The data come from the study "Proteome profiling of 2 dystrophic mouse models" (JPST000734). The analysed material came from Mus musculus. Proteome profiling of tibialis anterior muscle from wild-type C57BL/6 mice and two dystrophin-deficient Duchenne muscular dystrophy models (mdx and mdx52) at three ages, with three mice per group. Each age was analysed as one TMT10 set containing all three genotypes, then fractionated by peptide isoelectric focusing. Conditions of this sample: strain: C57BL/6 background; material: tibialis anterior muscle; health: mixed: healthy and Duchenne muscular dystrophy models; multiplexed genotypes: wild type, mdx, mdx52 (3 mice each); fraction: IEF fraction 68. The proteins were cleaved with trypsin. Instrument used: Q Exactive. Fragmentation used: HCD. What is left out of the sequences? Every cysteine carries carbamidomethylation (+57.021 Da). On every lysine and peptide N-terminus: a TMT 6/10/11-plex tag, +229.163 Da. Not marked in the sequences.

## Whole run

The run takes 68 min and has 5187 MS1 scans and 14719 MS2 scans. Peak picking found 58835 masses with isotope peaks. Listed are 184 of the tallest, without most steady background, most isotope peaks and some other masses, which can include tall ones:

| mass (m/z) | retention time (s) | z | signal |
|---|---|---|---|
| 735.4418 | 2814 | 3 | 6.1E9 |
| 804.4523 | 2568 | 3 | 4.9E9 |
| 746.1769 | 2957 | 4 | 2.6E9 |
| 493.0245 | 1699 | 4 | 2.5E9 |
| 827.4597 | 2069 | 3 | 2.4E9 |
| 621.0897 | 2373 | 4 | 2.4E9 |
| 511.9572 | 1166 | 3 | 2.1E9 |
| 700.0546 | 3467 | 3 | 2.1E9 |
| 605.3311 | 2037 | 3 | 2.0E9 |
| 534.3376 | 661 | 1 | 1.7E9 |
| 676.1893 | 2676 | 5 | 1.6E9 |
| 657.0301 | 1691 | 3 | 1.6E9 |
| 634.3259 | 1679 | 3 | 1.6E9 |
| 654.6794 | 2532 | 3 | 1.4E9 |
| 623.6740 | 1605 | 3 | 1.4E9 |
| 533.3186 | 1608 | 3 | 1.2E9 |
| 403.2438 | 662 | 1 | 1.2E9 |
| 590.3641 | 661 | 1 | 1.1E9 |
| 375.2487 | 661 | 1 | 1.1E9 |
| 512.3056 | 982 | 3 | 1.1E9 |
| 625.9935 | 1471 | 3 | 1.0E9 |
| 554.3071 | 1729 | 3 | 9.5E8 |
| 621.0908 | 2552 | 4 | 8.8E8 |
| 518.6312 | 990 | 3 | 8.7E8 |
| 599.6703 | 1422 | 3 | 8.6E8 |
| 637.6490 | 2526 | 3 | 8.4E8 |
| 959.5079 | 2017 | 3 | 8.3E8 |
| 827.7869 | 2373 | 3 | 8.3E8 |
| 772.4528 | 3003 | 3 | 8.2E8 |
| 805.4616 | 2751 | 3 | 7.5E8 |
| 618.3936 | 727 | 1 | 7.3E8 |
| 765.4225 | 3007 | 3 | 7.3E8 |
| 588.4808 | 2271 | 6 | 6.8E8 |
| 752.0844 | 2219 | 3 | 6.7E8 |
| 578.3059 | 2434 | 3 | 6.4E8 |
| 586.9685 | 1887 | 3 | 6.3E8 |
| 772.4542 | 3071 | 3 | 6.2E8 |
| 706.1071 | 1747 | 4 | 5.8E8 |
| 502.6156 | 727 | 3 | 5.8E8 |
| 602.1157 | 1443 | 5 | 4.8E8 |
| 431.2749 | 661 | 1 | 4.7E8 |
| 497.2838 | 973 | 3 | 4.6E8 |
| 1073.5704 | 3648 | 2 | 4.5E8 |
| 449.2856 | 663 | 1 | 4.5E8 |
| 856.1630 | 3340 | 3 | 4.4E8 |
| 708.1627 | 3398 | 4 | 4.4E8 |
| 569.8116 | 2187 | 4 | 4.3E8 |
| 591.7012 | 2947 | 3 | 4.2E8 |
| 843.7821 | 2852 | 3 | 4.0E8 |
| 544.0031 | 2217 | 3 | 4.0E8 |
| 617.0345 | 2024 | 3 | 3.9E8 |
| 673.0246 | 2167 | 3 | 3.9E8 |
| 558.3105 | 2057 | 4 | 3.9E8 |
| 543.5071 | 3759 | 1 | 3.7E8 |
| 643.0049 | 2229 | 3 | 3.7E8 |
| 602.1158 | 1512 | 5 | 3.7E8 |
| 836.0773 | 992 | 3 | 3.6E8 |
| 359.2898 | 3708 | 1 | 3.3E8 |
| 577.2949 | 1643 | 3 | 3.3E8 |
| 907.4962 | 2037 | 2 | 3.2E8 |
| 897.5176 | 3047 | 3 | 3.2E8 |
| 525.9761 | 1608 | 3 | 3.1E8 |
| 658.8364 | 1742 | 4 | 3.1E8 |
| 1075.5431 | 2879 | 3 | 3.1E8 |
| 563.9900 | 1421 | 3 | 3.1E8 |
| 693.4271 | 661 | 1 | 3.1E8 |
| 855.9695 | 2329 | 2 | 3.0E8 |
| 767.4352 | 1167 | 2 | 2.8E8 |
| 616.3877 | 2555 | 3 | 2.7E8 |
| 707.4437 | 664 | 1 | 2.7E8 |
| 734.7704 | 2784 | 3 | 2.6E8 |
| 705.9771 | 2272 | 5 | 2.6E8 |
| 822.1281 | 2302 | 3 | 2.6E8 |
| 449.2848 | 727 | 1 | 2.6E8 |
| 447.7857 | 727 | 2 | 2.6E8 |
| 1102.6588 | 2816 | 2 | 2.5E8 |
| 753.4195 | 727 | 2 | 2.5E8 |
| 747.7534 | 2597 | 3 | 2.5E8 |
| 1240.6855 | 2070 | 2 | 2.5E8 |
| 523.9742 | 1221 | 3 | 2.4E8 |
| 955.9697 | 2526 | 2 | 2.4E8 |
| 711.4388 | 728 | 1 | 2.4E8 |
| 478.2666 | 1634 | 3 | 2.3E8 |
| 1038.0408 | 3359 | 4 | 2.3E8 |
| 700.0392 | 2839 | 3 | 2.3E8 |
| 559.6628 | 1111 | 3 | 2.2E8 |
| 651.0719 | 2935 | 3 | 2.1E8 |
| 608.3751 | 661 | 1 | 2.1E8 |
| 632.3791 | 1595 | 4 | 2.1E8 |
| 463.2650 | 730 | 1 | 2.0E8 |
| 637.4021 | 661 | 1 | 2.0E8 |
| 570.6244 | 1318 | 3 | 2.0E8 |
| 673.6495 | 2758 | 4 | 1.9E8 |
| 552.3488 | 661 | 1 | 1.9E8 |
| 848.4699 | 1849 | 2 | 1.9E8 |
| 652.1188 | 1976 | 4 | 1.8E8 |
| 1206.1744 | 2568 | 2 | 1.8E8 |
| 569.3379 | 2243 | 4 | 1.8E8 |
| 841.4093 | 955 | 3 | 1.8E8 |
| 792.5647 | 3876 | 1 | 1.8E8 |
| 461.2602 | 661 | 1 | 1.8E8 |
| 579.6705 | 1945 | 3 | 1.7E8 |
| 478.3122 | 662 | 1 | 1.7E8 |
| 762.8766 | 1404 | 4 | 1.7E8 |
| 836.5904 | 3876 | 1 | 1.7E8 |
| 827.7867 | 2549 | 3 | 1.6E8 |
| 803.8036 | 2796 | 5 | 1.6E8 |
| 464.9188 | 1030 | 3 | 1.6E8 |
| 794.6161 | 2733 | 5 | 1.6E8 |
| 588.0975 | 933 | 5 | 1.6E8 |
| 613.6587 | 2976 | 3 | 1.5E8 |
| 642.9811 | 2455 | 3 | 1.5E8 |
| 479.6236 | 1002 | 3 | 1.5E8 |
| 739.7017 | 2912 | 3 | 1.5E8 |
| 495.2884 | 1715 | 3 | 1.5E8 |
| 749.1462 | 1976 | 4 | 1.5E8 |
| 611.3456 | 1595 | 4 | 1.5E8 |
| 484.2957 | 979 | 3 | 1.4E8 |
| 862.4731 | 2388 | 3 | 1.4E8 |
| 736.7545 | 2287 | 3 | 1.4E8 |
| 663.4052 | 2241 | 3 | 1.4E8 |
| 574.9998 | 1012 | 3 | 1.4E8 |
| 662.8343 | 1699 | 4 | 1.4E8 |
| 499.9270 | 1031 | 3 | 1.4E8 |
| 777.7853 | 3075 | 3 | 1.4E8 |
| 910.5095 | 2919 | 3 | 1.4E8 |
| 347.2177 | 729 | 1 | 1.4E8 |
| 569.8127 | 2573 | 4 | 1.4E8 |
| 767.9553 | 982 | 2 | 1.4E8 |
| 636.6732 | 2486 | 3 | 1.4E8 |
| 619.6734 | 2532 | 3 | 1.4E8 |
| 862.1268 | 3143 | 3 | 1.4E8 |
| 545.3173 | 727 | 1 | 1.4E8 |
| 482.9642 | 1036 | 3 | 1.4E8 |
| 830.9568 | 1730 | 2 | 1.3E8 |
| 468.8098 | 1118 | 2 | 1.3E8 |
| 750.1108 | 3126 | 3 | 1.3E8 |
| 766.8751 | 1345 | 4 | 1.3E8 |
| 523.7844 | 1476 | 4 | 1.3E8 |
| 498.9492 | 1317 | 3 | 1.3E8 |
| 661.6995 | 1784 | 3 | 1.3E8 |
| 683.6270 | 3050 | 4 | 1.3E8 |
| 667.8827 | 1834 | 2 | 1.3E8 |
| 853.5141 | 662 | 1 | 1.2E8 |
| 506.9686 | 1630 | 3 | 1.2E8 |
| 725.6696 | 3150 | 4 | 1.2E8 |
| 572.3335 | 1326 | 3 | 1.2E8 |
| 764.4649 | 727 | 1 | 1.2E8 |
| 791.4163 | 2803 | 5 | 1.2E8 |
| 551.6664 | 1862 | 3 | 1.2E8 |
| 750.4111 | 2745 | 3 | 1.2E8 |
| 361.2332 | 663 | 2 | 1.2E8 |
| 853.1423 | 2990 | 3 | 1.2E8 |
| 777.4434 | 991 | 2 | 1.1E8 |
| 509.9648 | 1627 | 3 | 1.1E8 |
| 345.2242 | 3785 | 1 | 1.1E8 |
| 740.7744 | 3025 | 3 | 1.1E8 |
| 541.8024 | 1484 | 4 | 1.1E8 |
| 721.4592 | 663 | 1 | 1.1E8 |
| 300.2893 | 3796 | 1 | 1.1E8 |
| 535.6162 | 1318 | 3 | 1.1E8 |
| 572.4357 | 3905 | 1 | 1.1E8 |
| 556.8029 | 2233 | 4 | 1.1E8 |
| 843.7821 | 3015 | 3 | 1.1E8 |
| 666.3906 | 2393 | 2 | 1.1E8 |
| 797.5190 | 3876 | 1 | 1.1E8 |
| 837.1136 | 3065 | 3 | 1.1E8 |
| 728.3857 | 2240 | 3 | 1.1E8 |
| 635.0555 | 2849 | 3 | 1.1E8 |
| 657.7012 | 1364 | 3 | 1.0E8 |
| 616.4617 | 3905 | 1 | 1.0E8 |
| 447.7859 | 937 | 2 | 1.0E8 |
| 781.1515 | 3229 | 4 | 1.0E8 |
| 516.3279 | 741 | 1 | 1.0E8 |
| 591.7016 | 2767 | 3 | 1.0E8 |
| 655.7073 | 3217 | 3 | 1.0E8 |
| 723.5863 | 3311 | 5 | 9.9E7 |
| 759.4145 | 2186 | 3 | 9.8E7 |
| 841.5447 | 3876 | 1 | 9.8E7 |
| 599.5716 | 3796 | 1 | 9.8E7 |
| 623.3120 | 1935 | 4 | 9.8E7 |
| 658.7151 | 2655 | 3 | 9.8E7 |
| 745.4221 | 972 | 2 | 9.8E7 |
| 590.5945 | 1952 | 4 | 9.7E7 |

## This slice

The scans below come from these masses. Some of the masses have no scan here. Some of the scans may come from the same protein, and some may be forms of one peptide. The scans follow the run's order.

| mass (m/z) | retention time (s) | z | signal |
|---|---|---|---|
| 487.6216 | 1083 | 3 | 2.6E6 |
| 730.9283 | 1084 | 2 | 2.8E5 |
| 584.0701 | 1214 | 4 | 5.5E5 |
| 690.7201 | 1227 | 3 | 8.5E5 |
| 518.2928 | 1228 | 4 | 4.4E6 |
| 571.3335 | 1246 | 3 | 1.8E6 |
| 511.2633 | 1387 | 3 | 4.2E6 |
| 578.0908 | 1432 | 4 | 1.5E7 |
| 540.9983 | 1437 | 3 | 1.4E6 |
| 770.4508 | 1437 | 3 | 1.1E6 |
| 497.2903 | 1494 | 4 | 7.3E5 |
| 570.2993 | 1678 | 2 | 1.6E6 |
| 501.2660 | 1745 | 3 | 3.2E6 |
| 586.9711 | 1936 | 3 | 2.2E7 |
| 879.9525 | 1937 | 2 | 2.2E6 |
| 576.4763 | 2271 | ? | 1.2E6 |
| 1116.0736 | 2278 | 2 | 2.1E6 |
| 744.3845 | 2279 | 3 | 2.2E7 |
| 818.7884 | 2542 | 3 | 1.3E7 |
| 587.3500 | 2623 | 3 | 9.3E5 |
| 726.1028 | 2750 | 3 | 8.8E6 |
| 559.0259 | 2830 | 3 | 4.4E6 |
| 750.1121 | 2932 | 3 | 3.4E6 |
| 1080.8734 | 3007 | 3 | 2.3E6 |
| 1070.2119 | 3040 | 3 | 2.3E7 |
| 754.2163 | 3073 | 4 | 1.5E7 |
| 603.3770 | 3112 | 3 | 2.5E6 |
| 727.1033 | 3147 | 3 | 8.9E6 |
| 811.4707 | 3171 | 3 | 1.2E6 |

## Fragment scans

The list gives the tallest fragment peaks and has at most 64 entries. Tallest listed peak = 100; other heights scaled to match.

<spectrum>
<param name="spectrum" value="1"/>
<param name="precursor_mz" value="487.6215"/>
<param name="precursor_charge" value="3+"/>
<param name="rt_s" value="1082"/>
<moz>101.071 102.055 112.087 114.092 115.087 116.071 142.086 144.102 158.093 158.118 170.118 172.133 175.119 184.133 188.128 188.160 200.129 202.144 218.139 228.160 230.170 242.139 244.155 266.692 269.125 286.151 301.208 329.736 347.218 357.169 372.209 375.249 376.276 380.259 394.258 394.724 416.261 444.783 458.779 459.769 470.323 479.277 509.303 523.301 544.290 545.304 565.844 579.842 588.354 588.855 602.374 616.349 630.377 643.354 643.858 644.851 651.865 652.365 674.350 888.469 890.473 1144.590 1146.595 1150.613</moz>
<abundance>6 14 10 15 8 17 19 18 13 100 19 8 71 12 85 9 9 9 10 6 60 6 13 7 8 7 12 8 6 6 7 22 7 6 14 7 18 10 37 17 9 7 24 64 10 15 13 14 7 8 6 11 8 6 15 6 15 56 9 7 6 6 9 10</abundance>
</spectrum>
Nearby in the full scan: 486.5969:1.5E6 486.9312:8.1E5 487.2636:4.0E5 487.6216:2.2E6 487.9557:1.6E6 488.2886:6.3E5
Plausible peptides:
- AKEEELQR, probability 0.99
From: Golgb1 protein (Golgb1, B2RWW2)
Fragment matches: {"175.119": "y1", "416.261": "y3", "545.304": "y4", "674.350": "y5", "301.208": "b1", "329.736": "b2++", "394.258": "b3++", "458.779": "b4++", "523.301": "b5++", "579.842": "b6++", "158.093": "y1-NH3", "286.151": "y2-NH3", "616.349": "int(KEE)", "101.071": "immonium Q", "102.055": "immonium E", "112.087": "immonium R-NH3", "230.170": "whole tag"}

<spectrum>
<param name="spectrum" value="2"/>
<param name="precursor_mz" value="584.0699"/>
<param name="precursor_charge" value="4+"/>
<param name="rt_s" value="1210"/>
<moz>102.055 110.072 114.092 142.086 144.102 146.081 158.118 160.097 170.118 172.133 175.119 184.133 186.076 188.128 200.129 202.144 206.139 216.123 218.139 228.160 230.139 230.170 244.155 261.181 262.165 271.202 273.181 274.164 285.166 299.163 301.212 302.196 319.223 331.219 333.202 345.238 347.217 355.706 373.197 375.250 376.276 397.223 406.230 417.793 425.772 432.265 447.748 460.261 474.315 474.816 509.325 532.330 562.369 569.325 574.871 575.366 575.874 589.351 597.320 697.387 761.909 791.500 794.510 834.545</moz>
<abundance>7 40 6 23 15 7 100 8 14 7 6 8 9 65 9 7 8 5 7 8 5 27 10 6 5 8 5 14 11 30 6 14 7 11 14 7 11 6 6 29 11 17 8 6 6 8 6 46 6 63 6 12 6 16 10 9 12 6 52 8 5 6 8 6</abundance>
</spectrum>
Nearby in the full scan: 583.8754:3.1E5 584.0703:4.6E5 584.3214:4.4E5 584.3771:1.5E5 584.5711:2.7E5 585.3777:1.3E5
Plausible peptides:
- TEHLTESENDNTKK, probability 0.99
From: PDZ and LIM domain protein 5 (Pdlim5, Q8CI51)
Fragment matches: {"376.276": "y1", "417.793": "y3++", "474.816": "y4++", "532.330": "y5++", "589.351": "y6++", "697.387": "y8++", "761.909": "y9++", "331.219": "b1", "460.261": "b2", "597.320": "b3", "299.163": "b3++", "355.706": "b4++", "406.230": "b5++", "397.223": "b5-H2O++", "432.265": "a2", "569.325": "a3", "102.055": "immonium E", "110.072": "immonium H", "230.170": "whole tag"}

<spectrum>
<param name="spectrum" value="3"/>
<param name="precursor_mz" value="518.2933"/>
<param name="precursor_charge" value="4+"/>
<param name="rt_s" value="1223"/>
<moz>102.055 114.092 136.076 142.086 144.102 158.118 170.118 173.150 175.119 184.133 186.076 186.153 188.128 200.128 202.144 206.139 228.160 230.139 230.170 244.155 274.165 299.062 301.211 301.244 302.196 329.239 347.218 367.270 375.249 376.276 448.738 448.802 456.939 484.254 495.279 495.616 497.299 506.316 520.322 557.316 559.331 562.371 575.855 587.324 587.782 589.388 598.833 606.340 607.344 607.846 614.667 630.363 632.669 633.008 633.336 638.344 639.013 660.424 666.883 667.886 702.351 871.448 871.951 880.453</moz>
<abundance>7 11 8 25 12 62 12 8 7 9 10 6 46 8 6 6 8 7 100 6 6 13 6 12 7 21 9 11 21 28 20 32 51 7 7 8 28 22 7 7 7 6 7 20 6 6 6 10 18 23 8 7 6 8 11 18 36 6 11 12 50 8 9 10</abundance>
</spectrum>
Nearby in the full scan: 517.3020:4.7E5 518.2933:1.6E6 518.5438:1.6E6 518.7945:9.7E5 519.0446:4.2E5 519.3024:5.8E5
Plausible peptides:
- VEEDSNRDYKK, probability 0.98
From: Protein phosphatase 1 regulatory subunit 12B (Ppp1r12b, Q8BG95)
Fragment matches: {"376.276": "y1", "367.270": "y2++", "448.802": "y3++", "506.316": "y4++", "456.939": "y7+++", "495.279": "y8+++", "329.239": "b1", "587.324": "b3", "702.351": "b4", "587.782": "b8++", "575.855": "y5-NH3++", "301.244": "a1", "559.331": "a3", "102.055": "immonium E", "136.076": "immonium Y", "230.170": "whole tag", "495.616": "y8+++ isotope"}

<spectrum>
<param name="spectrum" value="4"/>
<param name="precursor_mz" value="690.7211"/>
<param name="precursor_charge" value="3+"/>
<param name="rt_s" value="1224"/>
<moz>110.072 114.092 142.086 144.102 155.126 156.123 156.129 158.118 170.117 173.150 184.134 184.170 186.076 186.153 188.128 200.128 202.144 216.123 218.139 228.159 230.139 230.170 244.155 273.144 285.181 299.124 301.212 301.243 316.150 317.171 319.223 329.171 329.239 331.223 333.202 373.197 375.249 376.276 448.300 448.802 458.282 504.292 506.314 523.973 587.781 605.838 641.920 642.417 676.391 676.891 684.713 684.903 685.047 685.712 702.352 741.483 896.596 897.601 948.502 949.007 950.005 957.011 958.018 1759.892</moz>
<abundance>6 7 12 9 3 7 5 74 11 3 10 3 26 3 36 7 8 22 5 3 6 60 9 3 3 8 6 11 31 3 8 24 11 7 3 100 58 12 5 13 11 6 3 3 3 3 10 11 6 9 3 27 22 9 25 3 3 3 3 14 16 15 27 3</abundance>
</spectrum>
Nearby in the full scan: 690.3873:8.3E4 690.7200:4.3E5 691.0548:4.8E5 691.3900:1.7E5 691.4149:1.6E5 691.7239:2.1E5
Same neutral mass as scan 3, at another charge and at about the same time. The peaks in common include that scan's b1, b4, b8++, y1, y3++ and y4++.
Plausible peptides:
- VEEDSNRDYKK, probability 0.98
From: Protein phosphatase 1 regulatory subunit 12B (Ppp1r12b, Q8BG95)
Fragment matches: {"376.276": "y1", "896.596": "y3", "448.802": "y3++", "506.314": "y4++", "684.903": "y7++", "329.239": "b1", "458.282": "b2", "702.352": "b4", "587.781": "b8++", "676.391": "y7-NH3++", "301.243": "a1", "684.713": "precursor-H2O+++", "685.047": "precursor-NH3+++", "230.170": "whole tag", "676.891": "y7-NH3++ isotope", "897.601": "y3 isotope"}

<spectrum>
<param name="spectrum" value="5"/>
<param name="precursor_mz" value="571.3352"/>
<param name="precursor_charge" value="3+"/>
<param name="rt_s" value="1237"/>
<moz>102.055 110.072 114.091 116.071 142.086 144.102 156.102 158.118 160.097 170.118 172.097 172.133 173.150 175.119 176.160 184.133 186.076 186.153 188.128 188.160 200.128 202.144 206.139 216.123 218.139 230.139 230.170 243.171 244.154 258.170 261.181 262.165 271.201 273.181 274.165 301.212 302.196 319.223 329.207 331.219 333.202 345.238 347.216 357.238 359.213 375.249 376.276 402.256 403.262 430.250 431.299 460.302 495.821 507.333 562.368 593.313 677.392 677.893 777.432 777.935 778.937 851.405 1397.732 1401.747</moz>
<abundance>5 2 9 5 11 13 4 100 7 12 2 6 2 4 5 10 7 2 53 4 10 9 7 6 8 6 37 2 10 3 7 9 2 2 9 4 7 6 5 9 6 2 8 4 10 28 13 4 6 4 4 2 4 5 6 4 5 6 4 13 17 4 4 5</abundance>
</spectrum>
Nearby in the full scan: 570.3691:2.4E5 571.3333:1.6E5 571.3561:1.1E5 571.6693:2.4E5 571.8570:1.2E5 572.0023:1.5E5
Plausible peptides:
- EAYEEQKK, probability 0.80
- anything else, probability 0.20
From: ATP-binding cassette sub-family C member 9 (Abcc9, P70170), if the peptide is right
Fragment matches: {"376.276": "y1", "431.299": "y3++", "495.821": "y4++", "677.392": "y7++", "359.213": "b1", "430.250": "b2", "593.313": "b3", "851.405": "b5", "331.219": "a1", "402.256": "a2", "102.055": "immonium E", "230.170": "whole tag", "677.893": "y7++ isotope"}

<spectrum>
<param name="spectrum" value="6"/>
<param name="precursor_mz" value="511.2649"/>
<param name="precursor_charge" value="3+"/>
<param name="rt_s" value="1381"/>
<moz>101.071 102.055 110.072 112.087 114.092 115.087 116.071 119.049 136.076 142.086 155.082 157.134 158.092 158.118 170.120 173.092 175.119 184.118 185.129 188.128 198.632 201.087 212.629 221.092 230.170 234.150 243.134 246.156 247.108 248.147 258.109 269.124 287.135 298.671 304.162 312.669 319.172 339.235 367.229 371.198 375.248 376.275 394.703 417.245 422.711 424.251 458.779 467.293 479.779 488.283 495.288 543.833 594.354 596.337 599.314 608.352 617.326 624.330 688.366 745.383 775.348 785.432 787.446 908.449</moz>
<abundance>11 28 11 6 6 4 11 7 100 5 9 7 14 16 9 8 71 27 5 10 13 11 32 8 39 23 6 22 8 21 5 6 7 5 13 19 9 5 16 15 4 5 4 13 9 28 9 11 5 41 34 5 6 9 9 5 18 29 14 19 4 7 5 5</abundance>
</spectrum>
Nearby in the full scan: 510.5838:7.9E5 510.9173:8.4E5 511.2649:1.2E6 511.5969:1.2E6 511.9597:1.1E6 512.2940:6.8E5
Plausible peptides:
- HGAEYGAEALER, probability 0.90
From: Hemoglobin subunit alpha (Hba, P01942) (or a close relative)
Fragment matches: {"175.119": "y1", "304.162": "y2", "417.245": "y3", "488.283": "y4", "617.326": "y5", "688.366": "y6", "745.383": "y7", "908.449": "y8", "367.229": "b1", "184.118": "b1++", "424.251": "b2", "212.629": "b2++", "495.288": "b3", "248.147": "b3++", "624.330": "b4", "312.669": "b4++", "422.711": "b6++", "158.092": "y1-NH3", "287.135": "y2-NH3", "599.314": "y5-H2O", "339.235": "a1", "467.293": "a3", "596.337": "a4", "157.134": "int(AL-CO)", "173.092": "int(AE-CO)", "185.129": "int(AL)", "201.087": "int(AE)", "221.092": "int(YG)", "243.134": "int(LE)", "258.109": "int(GAE)", "102.055": "immonium E", "110.072": "immonium H", "112.087": "immonium R-NH3", "136.076": "immonium Y", "230.170": "whole tag"}

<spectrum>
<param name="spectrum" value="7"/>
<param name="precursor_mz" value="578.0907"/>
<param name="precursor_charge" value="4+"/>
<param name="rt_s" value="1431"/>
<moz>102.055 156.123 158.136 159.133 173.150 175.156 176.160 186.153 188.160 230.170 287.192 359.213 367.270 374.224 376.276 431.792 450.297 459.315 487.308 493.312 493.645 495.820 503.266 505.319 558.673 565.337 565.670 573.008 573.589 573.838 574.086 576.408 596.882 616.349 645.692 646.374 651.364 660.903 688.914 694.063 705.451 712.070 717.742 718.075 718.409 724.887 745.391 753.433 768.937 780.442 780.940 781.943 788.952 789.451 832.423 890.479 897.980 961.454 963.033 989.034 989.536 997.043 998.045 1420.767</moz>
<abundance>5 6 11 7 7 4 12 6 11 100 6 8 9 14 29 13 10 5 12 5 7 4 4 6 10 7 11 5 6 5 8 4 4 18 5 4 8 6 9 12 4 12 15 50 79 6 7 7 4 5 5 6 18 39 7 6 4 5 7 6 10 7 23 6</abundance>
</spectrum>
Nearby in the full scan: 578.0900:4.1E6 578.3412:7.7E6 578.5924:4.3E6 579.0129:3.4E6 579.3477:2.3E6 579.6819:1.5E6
Plausible peptides:
- GSIESEEKEKEK, probability 0.99
From: Arginyl-tRNA--protein transferase 1 (Ate1, Q9Z2A5)
Fragment matches: {"376.276": "y1", "505.319": "y2", "431.792": "y3++", "450.297": "y5+++", "493.312": "y6+++", "565.337": "y8+++", "287.192": "b1", "374.224": "b2", "487.308": "b3", "616.349": "b4", "832.423": "b6", "459.315": "a3", "573.589": "precursor-H2O++++", "573.838": "precursor-NH3++++", "745.391": "int(EEKE)", "102.055": "immonium E", "230.170": "whole tag", "493.645": "y6+++ isotope", "565.670": "y8+++ isotope", "574.086": "precursor-NH3++++ isotope"}

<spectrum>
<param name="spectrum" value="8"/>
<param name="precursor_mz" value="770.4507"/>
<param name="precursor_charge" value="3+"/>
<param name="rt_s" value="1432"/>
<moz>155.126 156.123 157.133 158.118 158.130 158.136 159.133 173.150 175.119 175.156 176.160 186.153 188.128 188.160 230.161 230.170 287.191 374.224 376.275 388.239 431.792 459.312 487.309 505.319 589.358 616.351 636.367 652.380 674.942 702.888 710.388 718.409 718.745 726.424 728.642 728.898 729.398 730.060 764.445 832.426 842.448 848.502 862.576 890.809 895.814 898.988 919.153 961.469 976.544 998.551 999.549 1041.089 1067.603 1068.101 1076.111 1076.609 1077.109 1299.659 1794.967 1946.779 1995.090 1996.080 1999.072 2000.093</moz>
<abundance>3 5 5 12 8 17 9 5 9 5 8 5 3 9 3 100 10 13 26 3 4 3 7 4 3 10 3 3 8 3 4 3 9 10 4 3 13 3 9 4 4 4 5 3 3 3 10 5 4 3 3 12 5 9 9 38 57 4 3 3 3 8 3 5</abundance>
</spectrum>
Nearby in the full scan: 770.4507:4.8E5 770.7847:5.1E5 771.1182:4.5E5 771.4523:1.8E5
Same neutral mass as scan 7, at another charge and at about the same time. Shared peaks include that scan's b1, b2, b3, b4, b6, y1, y2 and y3++.
Plausible peptides:
- GSIESEEKEKEK, probability 0.99
From: Arginyl-tRNA--protein transferase 1 (Ate1, Q9Z2A5)
Fragment matches: {"376.275": "y1", "505.319": "y2", "862.576": "y3", "431.792": "y3++", "674.942": "y5++", "287.191": "b1", "374.224": "b2", "487.309": "b3", "616.351": "b4", "832.426": "b6", "961.469": "b7", "459.312": "a3", "764.445": "precursor-H2O+++", "230.170": "whole tag"}

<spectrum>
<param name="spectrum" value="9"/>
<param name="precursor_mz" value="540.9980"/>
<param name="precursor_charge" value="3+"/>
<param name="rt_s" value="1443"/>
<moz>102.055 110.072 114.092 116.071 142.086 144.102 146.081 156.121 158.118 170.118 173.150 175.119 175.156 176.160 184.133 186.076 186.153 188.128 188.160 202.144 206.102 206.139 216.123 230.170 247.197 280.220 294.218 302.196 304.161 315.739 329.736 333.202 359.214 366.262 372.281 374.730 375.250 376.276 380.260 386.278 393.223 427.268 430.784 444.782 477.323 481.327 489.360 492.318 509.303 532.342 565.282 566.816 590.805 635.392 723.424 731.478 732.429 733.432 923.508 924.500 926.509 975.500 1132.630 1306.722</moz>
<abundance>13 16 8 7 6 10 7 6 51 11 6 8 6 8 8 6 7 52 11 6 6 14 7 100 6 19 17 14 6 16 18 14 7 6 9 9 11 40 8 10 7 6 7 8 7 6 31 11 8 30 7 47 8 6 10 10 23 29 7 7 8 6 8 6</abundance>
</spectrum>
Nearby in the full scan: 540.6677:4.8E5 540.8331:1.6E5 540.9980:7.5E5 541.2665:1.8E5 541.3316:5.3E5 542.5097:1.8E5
Plausible peptides:
- KATEEDIK, probability 0.99
From: Sterile alpha motif domain-containing protein 9-like (Samd9l, Q69Z37)
Fragment matches: {"376.276": "y1", "489.360": "y2", "733.432": "y4", "294.218": "b1++", "329.736": "b2++", "380.260": "b3++", "444.782": "b4++", "509.303": "b5++", "1132.630": "b6", "566.816": "b6++", "102.055": "immonium E", "230.170": "whole tag"}

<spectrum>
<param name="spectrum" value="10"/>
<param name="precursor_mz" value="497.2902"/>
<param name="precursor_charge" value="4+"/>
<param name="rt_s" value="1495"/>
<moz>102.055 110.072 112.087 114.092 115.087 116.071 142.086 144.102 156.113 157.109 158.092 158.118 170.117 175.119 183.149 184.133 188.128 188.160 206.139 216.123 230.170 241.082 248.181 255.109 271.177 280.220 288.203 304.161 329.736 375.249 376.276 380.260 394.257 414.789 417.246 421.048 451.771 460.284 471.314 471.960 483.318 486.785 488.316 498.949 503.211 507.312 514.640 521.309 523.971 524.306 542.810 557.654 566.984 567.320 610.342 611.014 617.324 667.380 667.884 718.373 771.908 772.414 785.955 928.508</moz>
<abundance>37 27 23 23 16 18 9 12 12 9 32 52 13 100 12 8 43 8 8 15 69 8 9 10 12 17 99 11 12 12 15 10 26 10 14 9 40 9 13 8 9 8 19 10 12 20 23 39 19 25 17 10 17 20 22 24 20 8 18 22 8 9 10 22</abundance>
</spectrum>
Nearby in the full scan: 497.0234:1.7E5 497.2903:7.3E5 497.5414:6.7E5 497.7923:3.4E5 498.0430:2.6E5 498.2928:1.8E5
Plausible peptides:
- KAEDRPLTAEELR, probability 0.99
From: Protein SPT2 homolog (Spty2d1, Q68FG3)
Fragment matches: {"175.119": "y1", "288.203": "y2", "417.246": "y3", "617.324": "y5", "718.373": "y6", "928.508": "y8", "542.810": "y9++", "329.736": "b2++", "394.257": "b3++", "451.771": "b4++", "523.971": "b10+++", "566.984": "b11+++", "157.109": "y1-H2O", "158.092": "y1-NH3", "271.177": "y2-NH3", "521.309": "b5-NH3++", "102.055": "immonium E", "112.087": "immonium R-NH3", "230.170": "whole tag", "524.306": "b10+++ isotope", "567.320": "b11+++ isotope"}

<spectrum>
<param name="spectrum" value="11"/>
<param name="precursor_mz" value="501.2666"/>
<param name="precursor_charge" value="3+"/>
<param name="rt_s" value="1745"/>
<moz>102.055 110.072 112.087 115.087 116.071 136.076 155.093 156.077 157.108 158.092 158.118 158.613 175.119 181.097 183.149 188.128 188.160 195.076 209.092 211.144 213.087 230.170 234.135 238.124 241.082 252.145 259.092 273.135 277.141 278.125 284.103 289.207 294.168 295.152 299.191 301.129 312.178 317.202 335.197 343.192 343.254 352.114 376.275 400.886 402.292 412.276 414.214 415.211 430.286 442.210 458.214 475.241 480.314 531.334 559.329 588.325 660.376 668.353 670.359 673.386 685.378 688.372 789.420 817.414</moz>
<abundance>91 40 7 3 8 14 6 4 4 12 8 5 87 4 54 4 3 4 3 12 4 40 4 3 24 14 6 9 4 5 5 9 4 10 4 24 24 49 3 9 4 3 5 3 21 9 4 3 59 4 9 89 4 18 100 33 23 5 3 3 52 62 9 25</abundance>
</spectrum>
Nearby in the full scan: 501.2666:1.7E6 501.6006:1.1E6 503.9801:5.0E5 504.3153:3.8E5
Plausible peptides:
- SLEEEPIYHR, probability 0.99
From: Protein phosphatase 1 regulatory subunit 12B (Ppp1r12b, Q8BG95)
Fragment matches: {"175.119": "y1", "312.178": "y2", "475.241": "y3", "238.124": "y3++", "588.325": "y4", "685.378": "y5", "343.192": "y5++", "317.202": "b1", "430.286": "b2", "559.329": "b3", "688.372": "b4", "817.414": "b5", "157.108": "y1-H2O", "158.092": "y1-NH3", "294.168": "y2-H2O", "295.152": "y2-NH3", "458.214": "y3-NH3", "668.353": "y5-NH3", "412.276": "b2-H2O", "670.359": "b4-H2O", "289.207": "a1", "402.292": "a2", "531.334": "a3", "660.376": "a4", "789.420": "a5", "183.149": "int(PI-CO)", "211.144": "int(PI)", "241.082": "int(EE-H2O)", "259.092": "int(EE)", "273.135": "int(YH-CO)", "301.129": "int(YH)", "414.214": "int(IYH)", "102.055": "immonium E", "110.072": "immonium H", "112.087": "immonium R-NH3", "136.076": "immonium Y", "230.170": "whole tag"}

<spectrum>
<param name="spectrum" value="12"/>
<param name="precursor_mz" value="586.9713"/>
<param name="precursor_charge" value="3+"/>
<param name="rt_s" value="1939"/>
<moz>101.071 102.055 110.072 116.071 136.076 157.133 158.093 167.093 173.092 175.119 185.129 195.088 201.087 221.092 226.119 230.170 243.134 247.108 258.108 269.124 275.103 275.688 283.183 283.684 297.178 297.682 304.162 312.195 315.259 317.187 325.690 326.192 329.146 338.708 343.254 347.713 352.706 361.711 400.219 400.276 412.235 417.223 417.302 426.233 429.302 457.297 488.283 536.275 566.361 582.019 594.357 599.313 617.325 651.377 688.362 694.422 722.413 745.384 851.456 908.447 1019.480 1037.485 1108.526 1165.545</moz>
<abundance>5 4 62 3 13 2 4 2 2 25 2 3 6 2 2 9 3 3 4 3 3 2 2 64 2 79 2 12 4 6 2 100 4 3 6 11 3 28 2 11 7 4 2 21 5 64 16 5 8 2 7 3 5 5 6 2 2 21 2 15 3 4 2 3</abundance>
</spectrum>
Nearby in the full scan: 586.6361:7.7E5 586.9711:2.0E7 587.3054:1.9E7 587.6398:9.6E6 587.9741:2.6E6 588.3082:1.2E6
Against scan 6, the neutral mass is about 227.12 Da heavier. Recurring here: that scan's y1, y2, y4, y5, y6, y7 and y8. Shifted by that mass, divided by the ion's charge: scan 6's b1 to 594.357 (b4 here), b1++ to 297.682 (b4++ here), b2 to 651.377 (b5 here), b2++ to 326.192 (b5++ here), b3 to 722.413 (b6 here).
Plausible peptides:
- IGGHGAEYGAEALER, probability 0.99
From: Hemoglobin subunit alpha (Hba, P01942) (or a close relative)
Fragment matches: {"175.119": "y1", "304.162": "y2", "488.283": "y4", "617.325": "y5", "688.362": "y6", "745.384": "y7", "908.447": "y8", "1037.485": "y9", "1108.526": "y10", "1165.545": "y11", "343.254": "b1", "400.276": "b2", "457.297": "b3", "594.357": "b4", "297.682": "b4++", "651.377": "b5", "326.192": "b5++", "722.413": "b6", "361.711": "b6++", "851.456": "b7", "426.233": "b7++", "536.275": "b9++", "158.093": "y1-NH3", "400.219": "y3-NH3", "599.313": "y5-H2O", "1019.480": "y9-H2O", "317.187": "b5-H2O++", "352.706": "b6-H2O++", "417.223": "b7-H2O++", "315.259": "a1", "429.302": "a3", "566.361": "a4", "694.422": "a6", "157.133": "int(AL-CO)", "167.093": "int(GH-CO)", "173.092": "int(AE-CO)", "185.129": "int(AL)", "195.088": "int(GH)", "201.087": "int(AE)", "221.092": "int(YG)", "243.134": "int(LE)", "258.108": "int(GAE)", "329.146": "int(GAEA)", "102.055": "immonium E", "110.072": "immonium H", "136.076": "immonium Y", "230.170": "whole tag"}

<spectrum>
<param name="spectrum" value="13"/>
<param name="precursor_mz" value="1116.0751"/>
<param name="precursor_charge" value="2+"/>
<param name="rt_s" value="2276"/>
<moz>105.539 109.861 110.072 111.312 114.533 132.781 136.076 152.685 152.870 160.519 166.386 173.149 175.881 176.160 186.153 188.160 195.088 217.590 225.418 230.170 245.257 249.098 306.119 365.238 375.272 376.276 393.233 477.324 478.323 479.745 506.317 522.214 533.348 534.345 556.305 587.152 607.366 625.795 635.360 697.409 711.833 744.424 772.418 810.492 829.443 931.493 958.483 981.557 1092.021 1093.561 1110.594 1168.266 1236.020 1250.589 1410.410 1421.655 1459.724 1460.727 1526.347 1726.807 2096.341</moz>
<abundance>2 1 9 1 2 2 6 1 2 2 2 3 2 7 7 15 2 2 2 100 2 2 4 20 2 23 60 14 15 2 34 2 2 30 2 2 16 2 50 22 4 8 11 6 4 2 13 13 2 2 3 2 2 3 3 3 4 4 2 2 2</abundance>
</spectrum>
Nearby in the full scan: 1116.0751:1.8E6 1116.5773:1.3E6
Plausible peptides:
- YLEHGEYEGNLYGTK, probability 0.99
From: Protein PALS2 (Pals2, Q9JLB0)
Fragment matches: {"376.276": "y1", "477.324": "y2", "534.345": "y3", "697.409": "y4", "810.492": "y5", "981.557": "y7", "1110.594": "y8", "1459.724": "y11", "393.233": "b1", "506.317": "b2", "635.360": "b3", "772.418": "b4", "829.443": "b5", "958.483": "b6", "1250.589": "b8", "625.795": "b8++", "1421.655": "b10", "365.238": "a1", "478.323": "a2", "607.366": "a3", "744.424": "a4", "195.088": "int(HG)", "110.072": "immonium H", "136.076": "immonium Y", "230.170": "whole tag", "1460.727": "y11 isotope"}

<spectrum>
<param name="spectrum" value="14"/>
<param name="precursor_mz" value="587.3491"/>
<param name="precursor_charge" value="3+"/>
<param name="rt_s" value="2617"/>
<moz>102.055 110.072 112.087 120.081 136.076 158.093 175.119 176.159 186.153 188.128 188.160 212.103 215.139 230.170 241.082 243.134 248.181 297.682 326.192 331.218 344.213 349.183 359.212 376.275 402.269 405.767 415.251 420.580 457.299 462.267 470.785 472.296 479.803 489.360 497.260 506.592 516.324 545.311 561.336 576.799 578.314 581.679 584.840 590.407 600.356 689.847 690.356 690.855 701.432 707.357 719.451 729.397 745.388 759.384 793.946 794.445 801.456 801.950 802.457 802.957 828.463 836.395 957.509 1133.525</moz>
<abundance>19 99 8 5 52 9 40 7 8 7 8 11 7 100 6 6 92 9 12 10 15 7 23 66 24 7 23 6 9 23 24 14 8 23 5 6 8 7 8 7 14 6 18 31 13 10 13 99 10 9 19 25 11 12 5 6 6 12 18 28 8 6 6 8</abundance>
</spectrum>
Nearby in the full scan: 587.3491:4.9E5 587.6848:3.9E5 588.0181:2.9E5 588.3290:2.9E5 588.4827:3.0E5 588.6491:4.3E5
Plausible peptides:
- ELQEVESALKR, probability 0.99
From: Neugrin (Ngrn, Q99KS2)
Fragment matches: {"175.119": "y1", "402.269": "y5++", "516.324": "y7++", "359.212": "b1", "472.296": "b2", "600.356": "b3", "729.397": "b4", "828.463": "b5", "957.509": "b6", "158.093": "y1-NH3", "331.218": "a1", "102.055": "immonium E", "112.087": "immonium R-NH3", "230.170": "whole tag"}

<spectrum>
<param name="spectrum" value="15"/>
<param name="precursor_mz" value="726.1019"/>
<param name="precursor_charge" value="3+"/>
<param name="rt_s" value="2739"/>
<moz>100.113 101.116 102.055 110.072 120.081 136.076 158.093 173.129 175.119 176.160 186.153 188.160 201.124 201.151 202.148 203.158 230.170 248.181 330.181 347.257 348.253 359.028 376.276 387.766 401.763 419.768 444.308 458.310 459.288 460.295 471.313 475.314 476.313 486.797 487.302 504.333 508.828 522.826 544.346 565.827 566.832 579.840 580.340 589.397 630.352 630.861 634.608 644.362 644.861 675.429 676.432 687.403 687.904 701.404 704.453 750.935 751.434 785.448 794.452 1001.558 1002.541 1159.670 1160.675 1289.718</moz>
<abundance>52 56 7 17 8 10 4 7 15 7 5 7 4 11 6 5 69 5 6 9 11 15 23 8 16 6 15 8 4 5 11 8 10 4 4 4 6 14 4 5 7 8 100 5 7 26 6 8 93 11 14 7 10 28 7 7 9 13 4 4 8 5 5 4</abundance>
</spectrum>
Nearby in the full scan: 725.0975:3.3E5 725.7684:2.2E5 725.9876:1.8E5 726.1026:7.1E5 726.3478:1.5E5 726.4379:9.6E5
Plausible peptides:
- SKQLEDELASLQK, probability 0.75
- anything else, probability 0.25
Fragment matches: {"376.276": "y1", "504.333": "y2", "704.453": "y4", "401.763": "b3++", "458.310": "b4++", "522.826": "b5++", "1159.670": "b6", "580.340": "b6++", "644.861": "b7++", "701.404": "b8++", "487.302": "y2-NH3", "102.055": "immonium E", "230.170": "whole tag", "1160.675": "b6 isotope"}

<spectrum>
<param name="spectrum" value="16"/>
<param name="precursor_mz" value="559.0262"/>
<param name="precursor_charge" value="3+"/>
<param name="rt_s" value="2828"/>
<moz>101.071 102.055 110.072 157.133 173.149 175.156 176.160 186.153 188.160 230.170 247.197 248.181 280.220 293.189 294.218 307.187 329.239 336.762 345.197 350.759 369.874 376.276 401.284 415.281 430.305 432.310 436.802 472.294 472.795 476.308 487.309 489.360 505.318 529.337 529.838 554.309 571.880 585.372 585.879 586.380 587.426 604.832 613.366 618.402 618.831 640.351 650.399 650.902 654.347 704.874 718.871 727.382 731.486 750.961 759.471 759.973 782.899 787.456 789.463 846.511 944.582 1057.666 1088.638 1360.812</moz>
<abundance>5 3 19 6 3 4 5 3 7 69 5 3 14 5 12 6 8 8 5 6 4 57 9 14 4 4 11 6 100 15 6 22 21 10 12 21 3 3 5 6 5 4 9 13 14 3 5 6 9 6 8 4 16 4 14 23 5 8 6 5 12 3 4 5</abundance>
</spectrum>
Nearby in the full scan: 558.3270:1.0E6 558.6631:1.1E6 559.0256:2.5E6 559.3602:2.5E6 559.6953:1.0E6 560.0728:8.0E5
Plausible peptides:
- KLEDLLEK, probability 0.90
From: Negative elongation factor B (Nelfb, Q8C4Y3)
Fragment matches: {"376.276": "y1", "505.318": "y2", "618.402": "y3", "731.486": "y4", "846.511": "y5", "1088.638": "y7", "587.426": "b1", "294.218": "b1++", "350.759": "b2++", "415.281": "b3++", "944.582": "b4", "472.795": "b4++", "1057.666": "b5", "529.337": "b5++", "585.879": "b6++", "650.399": "b7++", "487.309": "y2-H2O", "102.055": "immonium E", "230.170": "whole tag", "529.838": "b5++ isotope", "586.380": "b6++ isotope", "650.902": "b7++ isotope"}

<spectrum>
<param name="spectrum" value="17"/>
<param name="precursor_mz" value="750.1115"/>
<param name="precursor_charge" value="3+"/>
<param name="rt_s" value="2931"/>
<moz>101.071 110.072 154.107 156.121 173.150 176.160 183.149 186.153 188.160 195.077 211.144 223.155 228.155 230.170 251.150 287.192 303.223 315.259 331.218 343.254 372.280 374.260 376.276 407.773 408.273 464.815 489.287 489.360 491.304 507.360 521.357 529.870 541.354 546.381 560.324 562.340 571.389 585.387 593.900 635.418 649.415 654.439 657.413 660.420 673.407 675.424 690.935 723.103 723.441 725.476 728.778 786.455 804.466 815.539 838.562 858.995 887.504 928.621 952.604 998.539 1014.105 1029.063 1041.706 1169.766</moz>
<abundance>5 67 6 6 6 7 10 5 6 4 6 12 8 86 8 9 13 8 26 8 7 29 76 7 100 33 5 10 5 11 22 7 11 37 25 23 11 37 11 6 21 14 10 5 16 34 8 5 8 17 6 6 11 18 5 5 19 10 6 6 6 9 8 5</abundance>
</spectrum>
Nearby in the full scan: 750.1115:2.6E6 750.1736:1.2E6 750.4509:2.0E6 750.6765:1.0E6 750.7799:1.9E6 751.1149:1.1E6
Plausible peptides:
- IKDLLQQM[+15.9949]EEGLK, probability 0.99
From: LanC-like protein 2 (Lancl2, Q9JJK2)
Fragment matches: {"376.276": "y1", "489.360": "y2", "546.381": "y3", "675.424": "y4", "804.466": "y5", "343.254": "b1", "815.539": "b3", "408.273": "b3++", "928.621": "b4", "464.815": "b4++", "1041.706": "b5", "521.357": "b5++", "1169.766": "b6", "585.387": "b6++", "649.415": "b7++", "657.413": "y4-H2O", "786.455": "y5-H2O", "887.504": "y6-CH4SO", "315.259": "a1", "728.778": "precursor-CH4SO+++", "101.071": "immonium Q", "230.170": "whole tag"}

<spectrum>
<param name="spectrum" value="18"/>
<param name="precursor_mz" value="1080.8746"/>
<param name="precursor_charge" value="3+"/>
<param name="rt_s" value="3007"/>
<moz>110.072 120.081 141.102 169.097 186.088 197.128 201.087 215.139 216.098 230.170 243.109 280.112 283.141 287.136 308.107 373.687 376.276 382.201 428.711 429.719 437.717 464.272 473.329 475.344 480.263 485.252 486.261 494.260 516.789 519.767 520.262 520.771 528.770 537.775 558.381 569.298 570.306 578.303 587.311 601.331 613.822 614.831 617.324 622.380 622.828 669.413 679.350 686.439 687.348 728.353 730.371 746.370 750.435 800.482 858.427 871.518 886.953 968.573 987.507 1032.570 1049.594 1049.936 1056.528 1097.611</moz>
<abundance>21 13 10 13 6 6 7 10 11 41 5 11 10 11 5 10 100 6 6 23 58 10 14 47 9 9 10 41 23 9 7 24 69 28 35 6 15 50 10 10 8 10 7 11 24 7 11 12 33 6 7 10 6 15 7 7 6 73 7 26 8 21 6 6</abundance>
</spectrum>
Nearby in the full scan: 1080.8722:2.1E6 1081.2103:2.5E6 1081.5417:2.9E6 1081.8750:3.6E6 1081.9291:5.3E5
Plausible peptides:
- AYH[+15.9949]EQLSVAEITNACFEPANQM[+15.9949]VK, probability 0.70
- anything else, probability 0.30
From: Tubulin alpha-4A chain (Tuba4a, P68368) (or a close relative), if the peptide is right
Fragment matches: {"376.276": "y1", "475.344": "y2", "622.380": "y3", "750.435": "y4", "1032.570": "y7", "516.789": "y7++", "464.272": "b2", "617.324": "b3", "746.370": "b4", "373.687": "b4++", "437.717": "b5++", "987.507": "b6", "494.260": "b6++", "537.775": "b7++", "587.311": "b8++", "622.828": "b9++", "687.348": "b10++", "886.953": "b14++", "558.381": "y3-CH4SO", "686.439": "y4-CH4SO", "800.482": "y5-CH4SO", "871.518": "y6-CH4SO", "968.573": "y7-CH4SO", "1097.611": "y8-CH4SO", "728.353": "b4-H2O", "428.711": "b5-H2O++", "485.252": "b6-H2O++", "1056.528": "b7-H2O", "528.770": "b7-H2O++", "578.303": "b8-H2O++", "613.822": "b9-H2O++", "141.102": "int(PA-CO)", "169.097": "int(PA)", "186.088": "int(NA)", "197.128": "int(IT-H2O)", "201.087": "int(AE)", "215.139": "int(IT)", "216.098": "int(TN)", "243.109": "int(NQ)", "280.112": "int(CF-CO)", "283.141": "int(PAN)", "287.136": "int(TNA)", "308.107": "int(CF)", "110.072": "immonium H", "120.081": "immonium F", "230.170": "whole tag"}

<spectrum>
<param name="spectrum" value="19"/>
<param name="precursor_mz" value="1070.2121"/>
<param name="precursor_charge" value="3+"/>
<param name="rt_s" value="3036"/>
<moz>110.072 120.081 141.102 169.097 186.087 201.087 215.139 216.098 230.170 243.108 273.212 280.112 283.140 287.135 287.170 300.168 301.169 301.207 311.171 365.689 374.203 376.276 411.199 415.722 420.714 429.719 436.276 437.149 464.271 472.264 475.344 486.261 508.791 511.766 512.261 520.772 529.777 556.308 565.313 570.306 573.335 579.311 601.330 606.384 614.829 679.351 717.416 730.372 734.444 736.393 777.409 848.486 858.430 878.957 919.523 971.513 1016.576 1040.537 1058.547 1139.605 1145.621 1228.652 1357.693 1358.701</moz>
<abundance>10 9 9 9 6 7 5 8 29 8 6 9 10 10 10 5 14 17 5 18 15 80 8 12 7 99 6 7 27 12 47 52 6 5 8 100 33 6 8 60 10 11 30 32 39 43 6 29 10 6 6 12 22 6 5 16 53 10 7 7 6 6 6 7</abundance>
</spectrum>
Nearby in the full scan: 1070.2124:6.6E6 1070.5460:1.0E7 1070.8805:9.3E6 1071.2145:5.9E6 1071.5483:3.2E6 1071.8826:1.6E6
Plausible peptides:
- AYHEQLSVAEITNACFEPANQMVK, probability 0.99
From: Tubulin alpha-4A chain (Tuba4a, P68368) (or a close relative)
Fragment matches: {"376.276": "y1", "475.344": "y2", "606.384": "y3", "734.444": "y4", "848.486": "y5", "919.523": "y6", "1016.576": "y7", "508.791": "y7++", "1145.621": "y8", "301.207": "b1", "464.271": "b2", "601.330": "b3", "301.169": "b3++", "730.372": "b4", "365.689": "b4++", "858.430": "b5", "429.719": "b5++", "971.513": "b6", "486.261": "b6++", "1058.547": "b7", "529.777": "b7++", "579.311": "b8++", "1228.652": "b9", "614.829": "b9++", "1357.693": "b10", "679.351": "b10++", "878.957": "b14++", "717.416": "y4-NH3", "420.714": "b5-H2O++", "1040.537": "b7-H2O", "520.772": "b7-H2O++", "1139.605": "b8-H2O", "570.306": "b8-H2O++", "777.409": "b12-H2O++", "273.212": "a1", "436.276": "a2", "573.335": "a3", "141.102": "int(PA-CO)", "169.097": "int(PA)", "186.087": "int(NA)", "201.087": "int(AE)", "215.139": "int(IT)", "216.098": "int(TN)", "243.108": "int(NQ)", "283.140": "int(PAN)", "287.135": "int(TNA)", "411.199": "int(PANQ)", "437.149": "int(CFE)", "110.072": "immonium H", "120.081": "immonium F", "230.170": "whole tag", "1358.701": "b10 isotope"}

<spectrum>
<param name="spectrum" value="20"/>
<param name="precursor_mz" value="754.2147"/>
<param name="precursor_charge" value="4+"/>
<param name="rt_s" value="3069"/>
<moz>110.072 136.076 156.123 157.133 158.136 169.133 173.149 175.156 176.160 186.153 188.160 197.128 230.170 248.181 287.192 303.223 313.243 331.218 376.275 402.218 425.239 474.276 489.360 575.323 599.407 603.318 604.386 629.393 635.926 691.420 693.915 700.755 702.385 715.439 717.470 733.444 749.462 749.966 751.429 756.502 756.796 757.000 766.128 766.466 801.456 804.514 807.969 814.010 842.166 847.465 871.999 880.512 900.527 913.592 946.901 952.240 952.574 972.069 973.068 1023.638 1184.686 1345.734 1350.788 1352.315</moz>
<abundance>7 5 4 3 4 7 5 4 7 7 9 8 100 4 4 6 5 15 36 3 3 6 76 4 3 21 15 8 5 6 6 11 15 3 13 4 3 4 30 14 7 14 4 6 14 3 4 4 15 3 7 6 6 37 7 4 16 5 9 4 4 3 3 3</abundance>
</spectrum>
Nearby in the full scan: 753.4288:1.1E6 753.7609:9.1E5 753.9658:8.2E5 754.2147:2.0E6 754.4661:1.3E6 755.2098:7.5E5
Plausible peptides: no confident match

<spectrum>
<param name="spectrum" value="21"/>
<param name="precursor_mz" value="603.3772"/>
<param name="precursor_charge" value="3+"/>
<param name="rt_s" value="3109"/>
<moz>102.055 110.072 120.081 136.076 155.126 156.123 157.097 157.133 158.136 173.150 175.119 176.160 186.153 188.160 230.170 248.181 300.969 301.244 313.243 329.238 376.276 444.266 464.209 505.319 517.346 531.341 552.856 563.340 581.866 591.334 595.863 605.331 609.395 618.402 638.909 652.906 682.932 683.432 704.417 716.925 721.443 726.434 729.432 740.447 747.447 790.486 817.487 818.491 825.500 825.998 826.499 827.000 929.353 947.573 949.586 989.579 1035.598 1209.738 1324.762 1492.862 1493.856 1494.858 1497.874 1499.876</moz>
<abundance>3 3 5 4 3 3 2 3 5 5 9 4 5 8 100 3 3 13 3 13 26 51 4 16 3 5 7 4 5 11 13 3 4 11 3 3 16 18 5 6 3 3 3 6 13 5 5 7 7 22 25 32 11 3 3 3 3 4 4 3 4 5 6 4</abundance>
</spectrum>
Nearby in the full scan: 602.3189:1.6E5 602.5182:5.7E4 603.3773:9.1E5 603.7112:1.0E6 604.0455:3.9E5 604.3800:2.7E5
Plausible peptides:
- VDFLKEIEK, probability 0.99
From: Leucine--tRNA ligase, cytoplasmic (Lars1, Q8BMJ2)
Fragment matches: {"376.276": "y1", "505.319": "y2", "618.402": "y3", "747.447": "y4", "552.856": "y5++", "609.395": "y6++", "682.932": "y7++", "740.447": "y8++", "329.238": "b1", "444.266": "b2", "591.334": "b3", "704.417": "b4", "531.341": "b5++", "595.863": "b6++", "716.925": "b8++", "729.432": "y4-H2O", "301.244": "a1", "563.340": "a3", "102.055": "immonium E", "120.081": "immonium F", "230.170": "whole tag", "683.432": "y7++ isotope"}

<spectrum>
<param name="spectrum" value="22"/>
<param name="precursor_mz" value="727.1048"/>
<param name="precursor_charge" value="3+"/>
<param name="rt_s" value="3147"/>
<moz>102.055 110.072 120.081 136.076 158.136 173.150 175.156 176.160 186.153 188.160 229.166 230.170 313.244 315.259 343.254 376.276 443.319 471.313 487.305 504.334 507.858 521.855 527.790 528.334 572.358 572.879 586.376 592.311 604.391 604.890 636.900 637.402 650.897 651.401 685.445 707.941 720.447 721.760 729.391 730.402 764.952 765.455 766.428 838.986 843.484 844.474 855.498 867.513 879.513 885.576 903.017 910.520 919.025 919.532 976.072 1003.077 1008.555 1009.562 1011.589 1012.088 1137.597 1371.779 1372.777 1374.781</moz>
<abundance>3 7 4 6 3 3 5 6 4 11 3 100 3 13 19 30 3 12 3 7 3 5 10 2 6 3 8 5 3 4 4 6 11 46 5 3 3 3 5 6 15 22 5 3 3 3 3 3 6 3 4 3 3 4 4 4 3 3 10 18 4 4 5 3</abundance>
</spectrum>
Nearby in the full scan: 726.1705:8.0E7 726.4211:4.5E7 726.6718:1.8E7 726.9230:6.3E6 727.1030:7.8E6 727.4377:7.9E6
Plausible peptides:
- LQTLKEELDFQK, probability 0.99
From: Prelamin-A/C (Lmna, P48678)
Fragment matches: {"376.276": "y1", "504.334": "y2", "651.401": "y3", "766.428": "y4", "879.513": "y5", "1008.555": "y6", "1137.597": "y7", "919.025": "y11++", "343.254": "b1", "471.313": "b2", "572.358": "b3", "685.445": "b4", "521.855": "b5++", "586.376": "b6++", "650.897": "b7++", "764.952": "b9++", "487.305": "y2-NH3", "910.520": "y11-NH3++", "315.259": "a1", "443.319": "a2", "102.055": "immonium E", "120.081": "immonium F", "230.170": "whole tag", "765.455": "b9++ isotope", "919.532": "y11++ isotope", "1009.562": "y6 isotope"}

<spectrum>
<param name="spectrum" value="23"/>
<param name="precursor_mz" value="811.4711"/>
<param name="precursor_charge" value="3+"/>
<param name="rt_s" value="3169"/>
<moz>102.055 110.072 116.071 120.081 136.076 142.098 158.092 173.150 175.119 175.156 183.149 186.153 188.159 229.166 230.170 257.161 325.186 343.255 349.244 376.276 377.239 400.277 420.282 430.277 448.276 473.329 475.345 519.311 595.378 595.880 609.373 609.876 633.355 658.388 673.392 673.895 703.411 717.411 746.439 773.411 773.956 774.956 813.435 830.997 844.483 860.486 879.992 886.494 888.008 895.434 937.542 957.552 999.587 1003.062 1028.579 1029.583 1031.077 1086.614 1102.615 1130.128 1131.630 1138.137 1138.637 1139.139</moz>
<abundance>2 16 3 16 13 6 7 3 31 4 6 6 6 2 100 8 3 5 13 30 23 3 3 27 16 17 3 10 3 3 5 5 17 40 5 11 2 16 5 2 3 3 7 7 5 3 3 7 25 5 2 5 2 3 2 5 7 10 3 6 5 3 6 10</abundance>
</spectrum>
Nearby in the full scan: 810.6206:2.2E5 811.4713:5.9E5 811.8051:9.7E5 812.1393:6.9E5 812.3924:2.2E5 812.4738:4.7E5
Plausible peptides:
- FAANINKESIIDVEGVVR, probability 0.99
From: Aspartate--tRNA ligase, cytoplasmic (Dars1, Q922B2)
Fragment matches: {"175.119": "y1", "430.277": "y4", "658.388": "y6", "773.411": "y7", "886.494": "y8", "999.587": "y9", "1086.614": "y10", "957.552": "y15++", "1028.579": "y17++", "377.239": "b1", "448.276": "b2", "519.311": "b3", "633.355": "b4", "746.439": "b5", "860.486": "b6", "609.373": "b7++", "673.895": "b8++", "717.411": "b9++", "773.956": "b10++", "888.008": "b12++", "937.542": "b13++", "158.092": "y1-NH3", "257.161": "y2-NH3", "349.244": "a1", "420.282": "a2", "102.055": "immonium E", "120.081": "immonium F", "230.170": "whole tag", "609.876": "b7++ isotope"}

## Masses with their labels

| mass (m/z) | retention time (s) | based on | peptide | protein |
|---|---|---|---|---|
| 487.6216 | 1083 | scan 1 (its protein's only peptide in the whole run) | AKEEELQR | Golgb1 (rests on one peptide) |
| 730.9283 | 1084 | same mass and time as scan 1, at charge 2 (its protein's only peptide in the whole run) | AKEEELQR | Golgb1 (rests on one peptide) |
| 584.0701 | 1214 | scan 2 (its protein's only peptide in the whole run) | TEHLTESENDNTKK | Pdlim5 (rests on one peptide) |
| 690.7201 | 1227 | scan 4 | VEEDSNRDYKK | Ppp1r12b |
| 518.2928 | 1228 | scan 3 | VEEDSNRDYKK | Ppp1r12b |
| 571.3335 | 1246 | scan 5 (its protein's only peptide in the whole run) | EAYEEQKK (uncertain) | Abcc9, if the peptide is right (rests on one peptide) |
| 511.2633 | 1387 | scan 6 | HGAEYGAEALER | Hba (or a close relative) |
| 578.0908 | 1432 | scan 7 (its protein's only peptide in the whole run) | GSIESEEKEKEK | Ate1 (rests on one peptide) |
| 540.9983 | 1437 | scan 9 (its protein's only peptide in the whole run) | KATEEDIK | Samd9l (rests on one peptide) |
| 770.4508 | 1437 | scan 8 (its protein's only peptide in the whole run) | GSIESEEKEKEK | Ate1 (rests on one peptide) |
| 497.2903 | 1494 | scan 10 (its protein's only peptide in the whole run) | KAEDRPLTAEELR | Spty2d1 (rests on one peptide) |
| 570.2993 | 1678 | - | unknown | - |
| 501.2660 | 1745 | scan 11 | SLEEEPIYHR | Ppp1r12b |
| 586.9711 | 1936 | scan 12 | IGGHGAEYGAEALER | Hba (or a close relative) |
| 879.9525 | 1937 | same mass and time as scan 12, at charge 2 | IGGHGAEYGAEALER | Hba (or a close relative) |
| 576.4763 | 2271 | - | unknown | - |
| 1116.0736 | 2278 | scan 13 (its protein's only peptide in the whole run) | YLEHGEYEGNLYGTK | Pals2 (rests on one peptide) |
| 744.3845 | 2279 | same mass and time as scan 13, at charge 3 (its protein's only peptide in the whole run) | YLEHGEYEGNLYGTK | Pals2 (rests on one peptide) |
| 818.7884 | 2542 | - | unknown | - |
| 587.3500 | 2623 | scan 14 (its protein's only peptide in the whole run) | ELQEVESALKR | Ngrn (rests on one peptide) |
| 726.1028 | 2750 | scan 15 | SKQLEDELASLQK (uncertain) | - |
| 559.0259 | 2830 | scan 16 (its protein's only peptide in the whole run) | KLEDLLEK | Nelfb (rests on one peptide) |
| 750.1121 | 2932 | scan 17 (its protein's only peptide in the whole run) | IKDLLQQM[+15.9949]EEGLK | Lancl2 (rests on one peptide) |
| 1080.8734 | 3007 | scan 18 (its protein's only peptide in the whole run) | AYH[+15.9949]EQLSVAEITNACFEPANQM[+15.9949]VK (uncertain) | Tuba4a (or a close relative), if the peptide is right (rests on one peptide) |
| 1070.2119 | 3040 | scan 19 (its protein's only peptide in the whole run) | AYHEQLSVAEITNACFEPANQMVK | Tuba4a (or a close relative) (rests on one peptide) |
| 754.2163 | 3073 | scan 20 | unknown | - |
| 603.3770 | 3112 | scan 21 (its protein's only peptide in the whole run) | VDFLKEIEK | Lars1 (rests on one peptide) |
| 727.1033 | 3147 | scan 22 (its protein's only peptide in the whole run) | LQTLKEELDFQK | Lmna (rests on one peptide) |
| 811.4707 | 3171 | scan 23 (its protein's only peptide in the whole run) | FAANINKESIIDVEGVVR | Dars1 (rests on one peptide) |

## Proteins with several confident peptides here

- Scans 3, 4 and 11: 2 peptides of Protein phosphatase 1 regulatory subunit 12B (Ppp1r12b, Q8BG95). These scans cover residues 705-714 and 868-878 of its 976 residues.
- Scans 6 and 12: 2 peptides of Hemoglobin subunit alpha (Hba, P01942). These scans cover residues 18-32 of its 142 residues.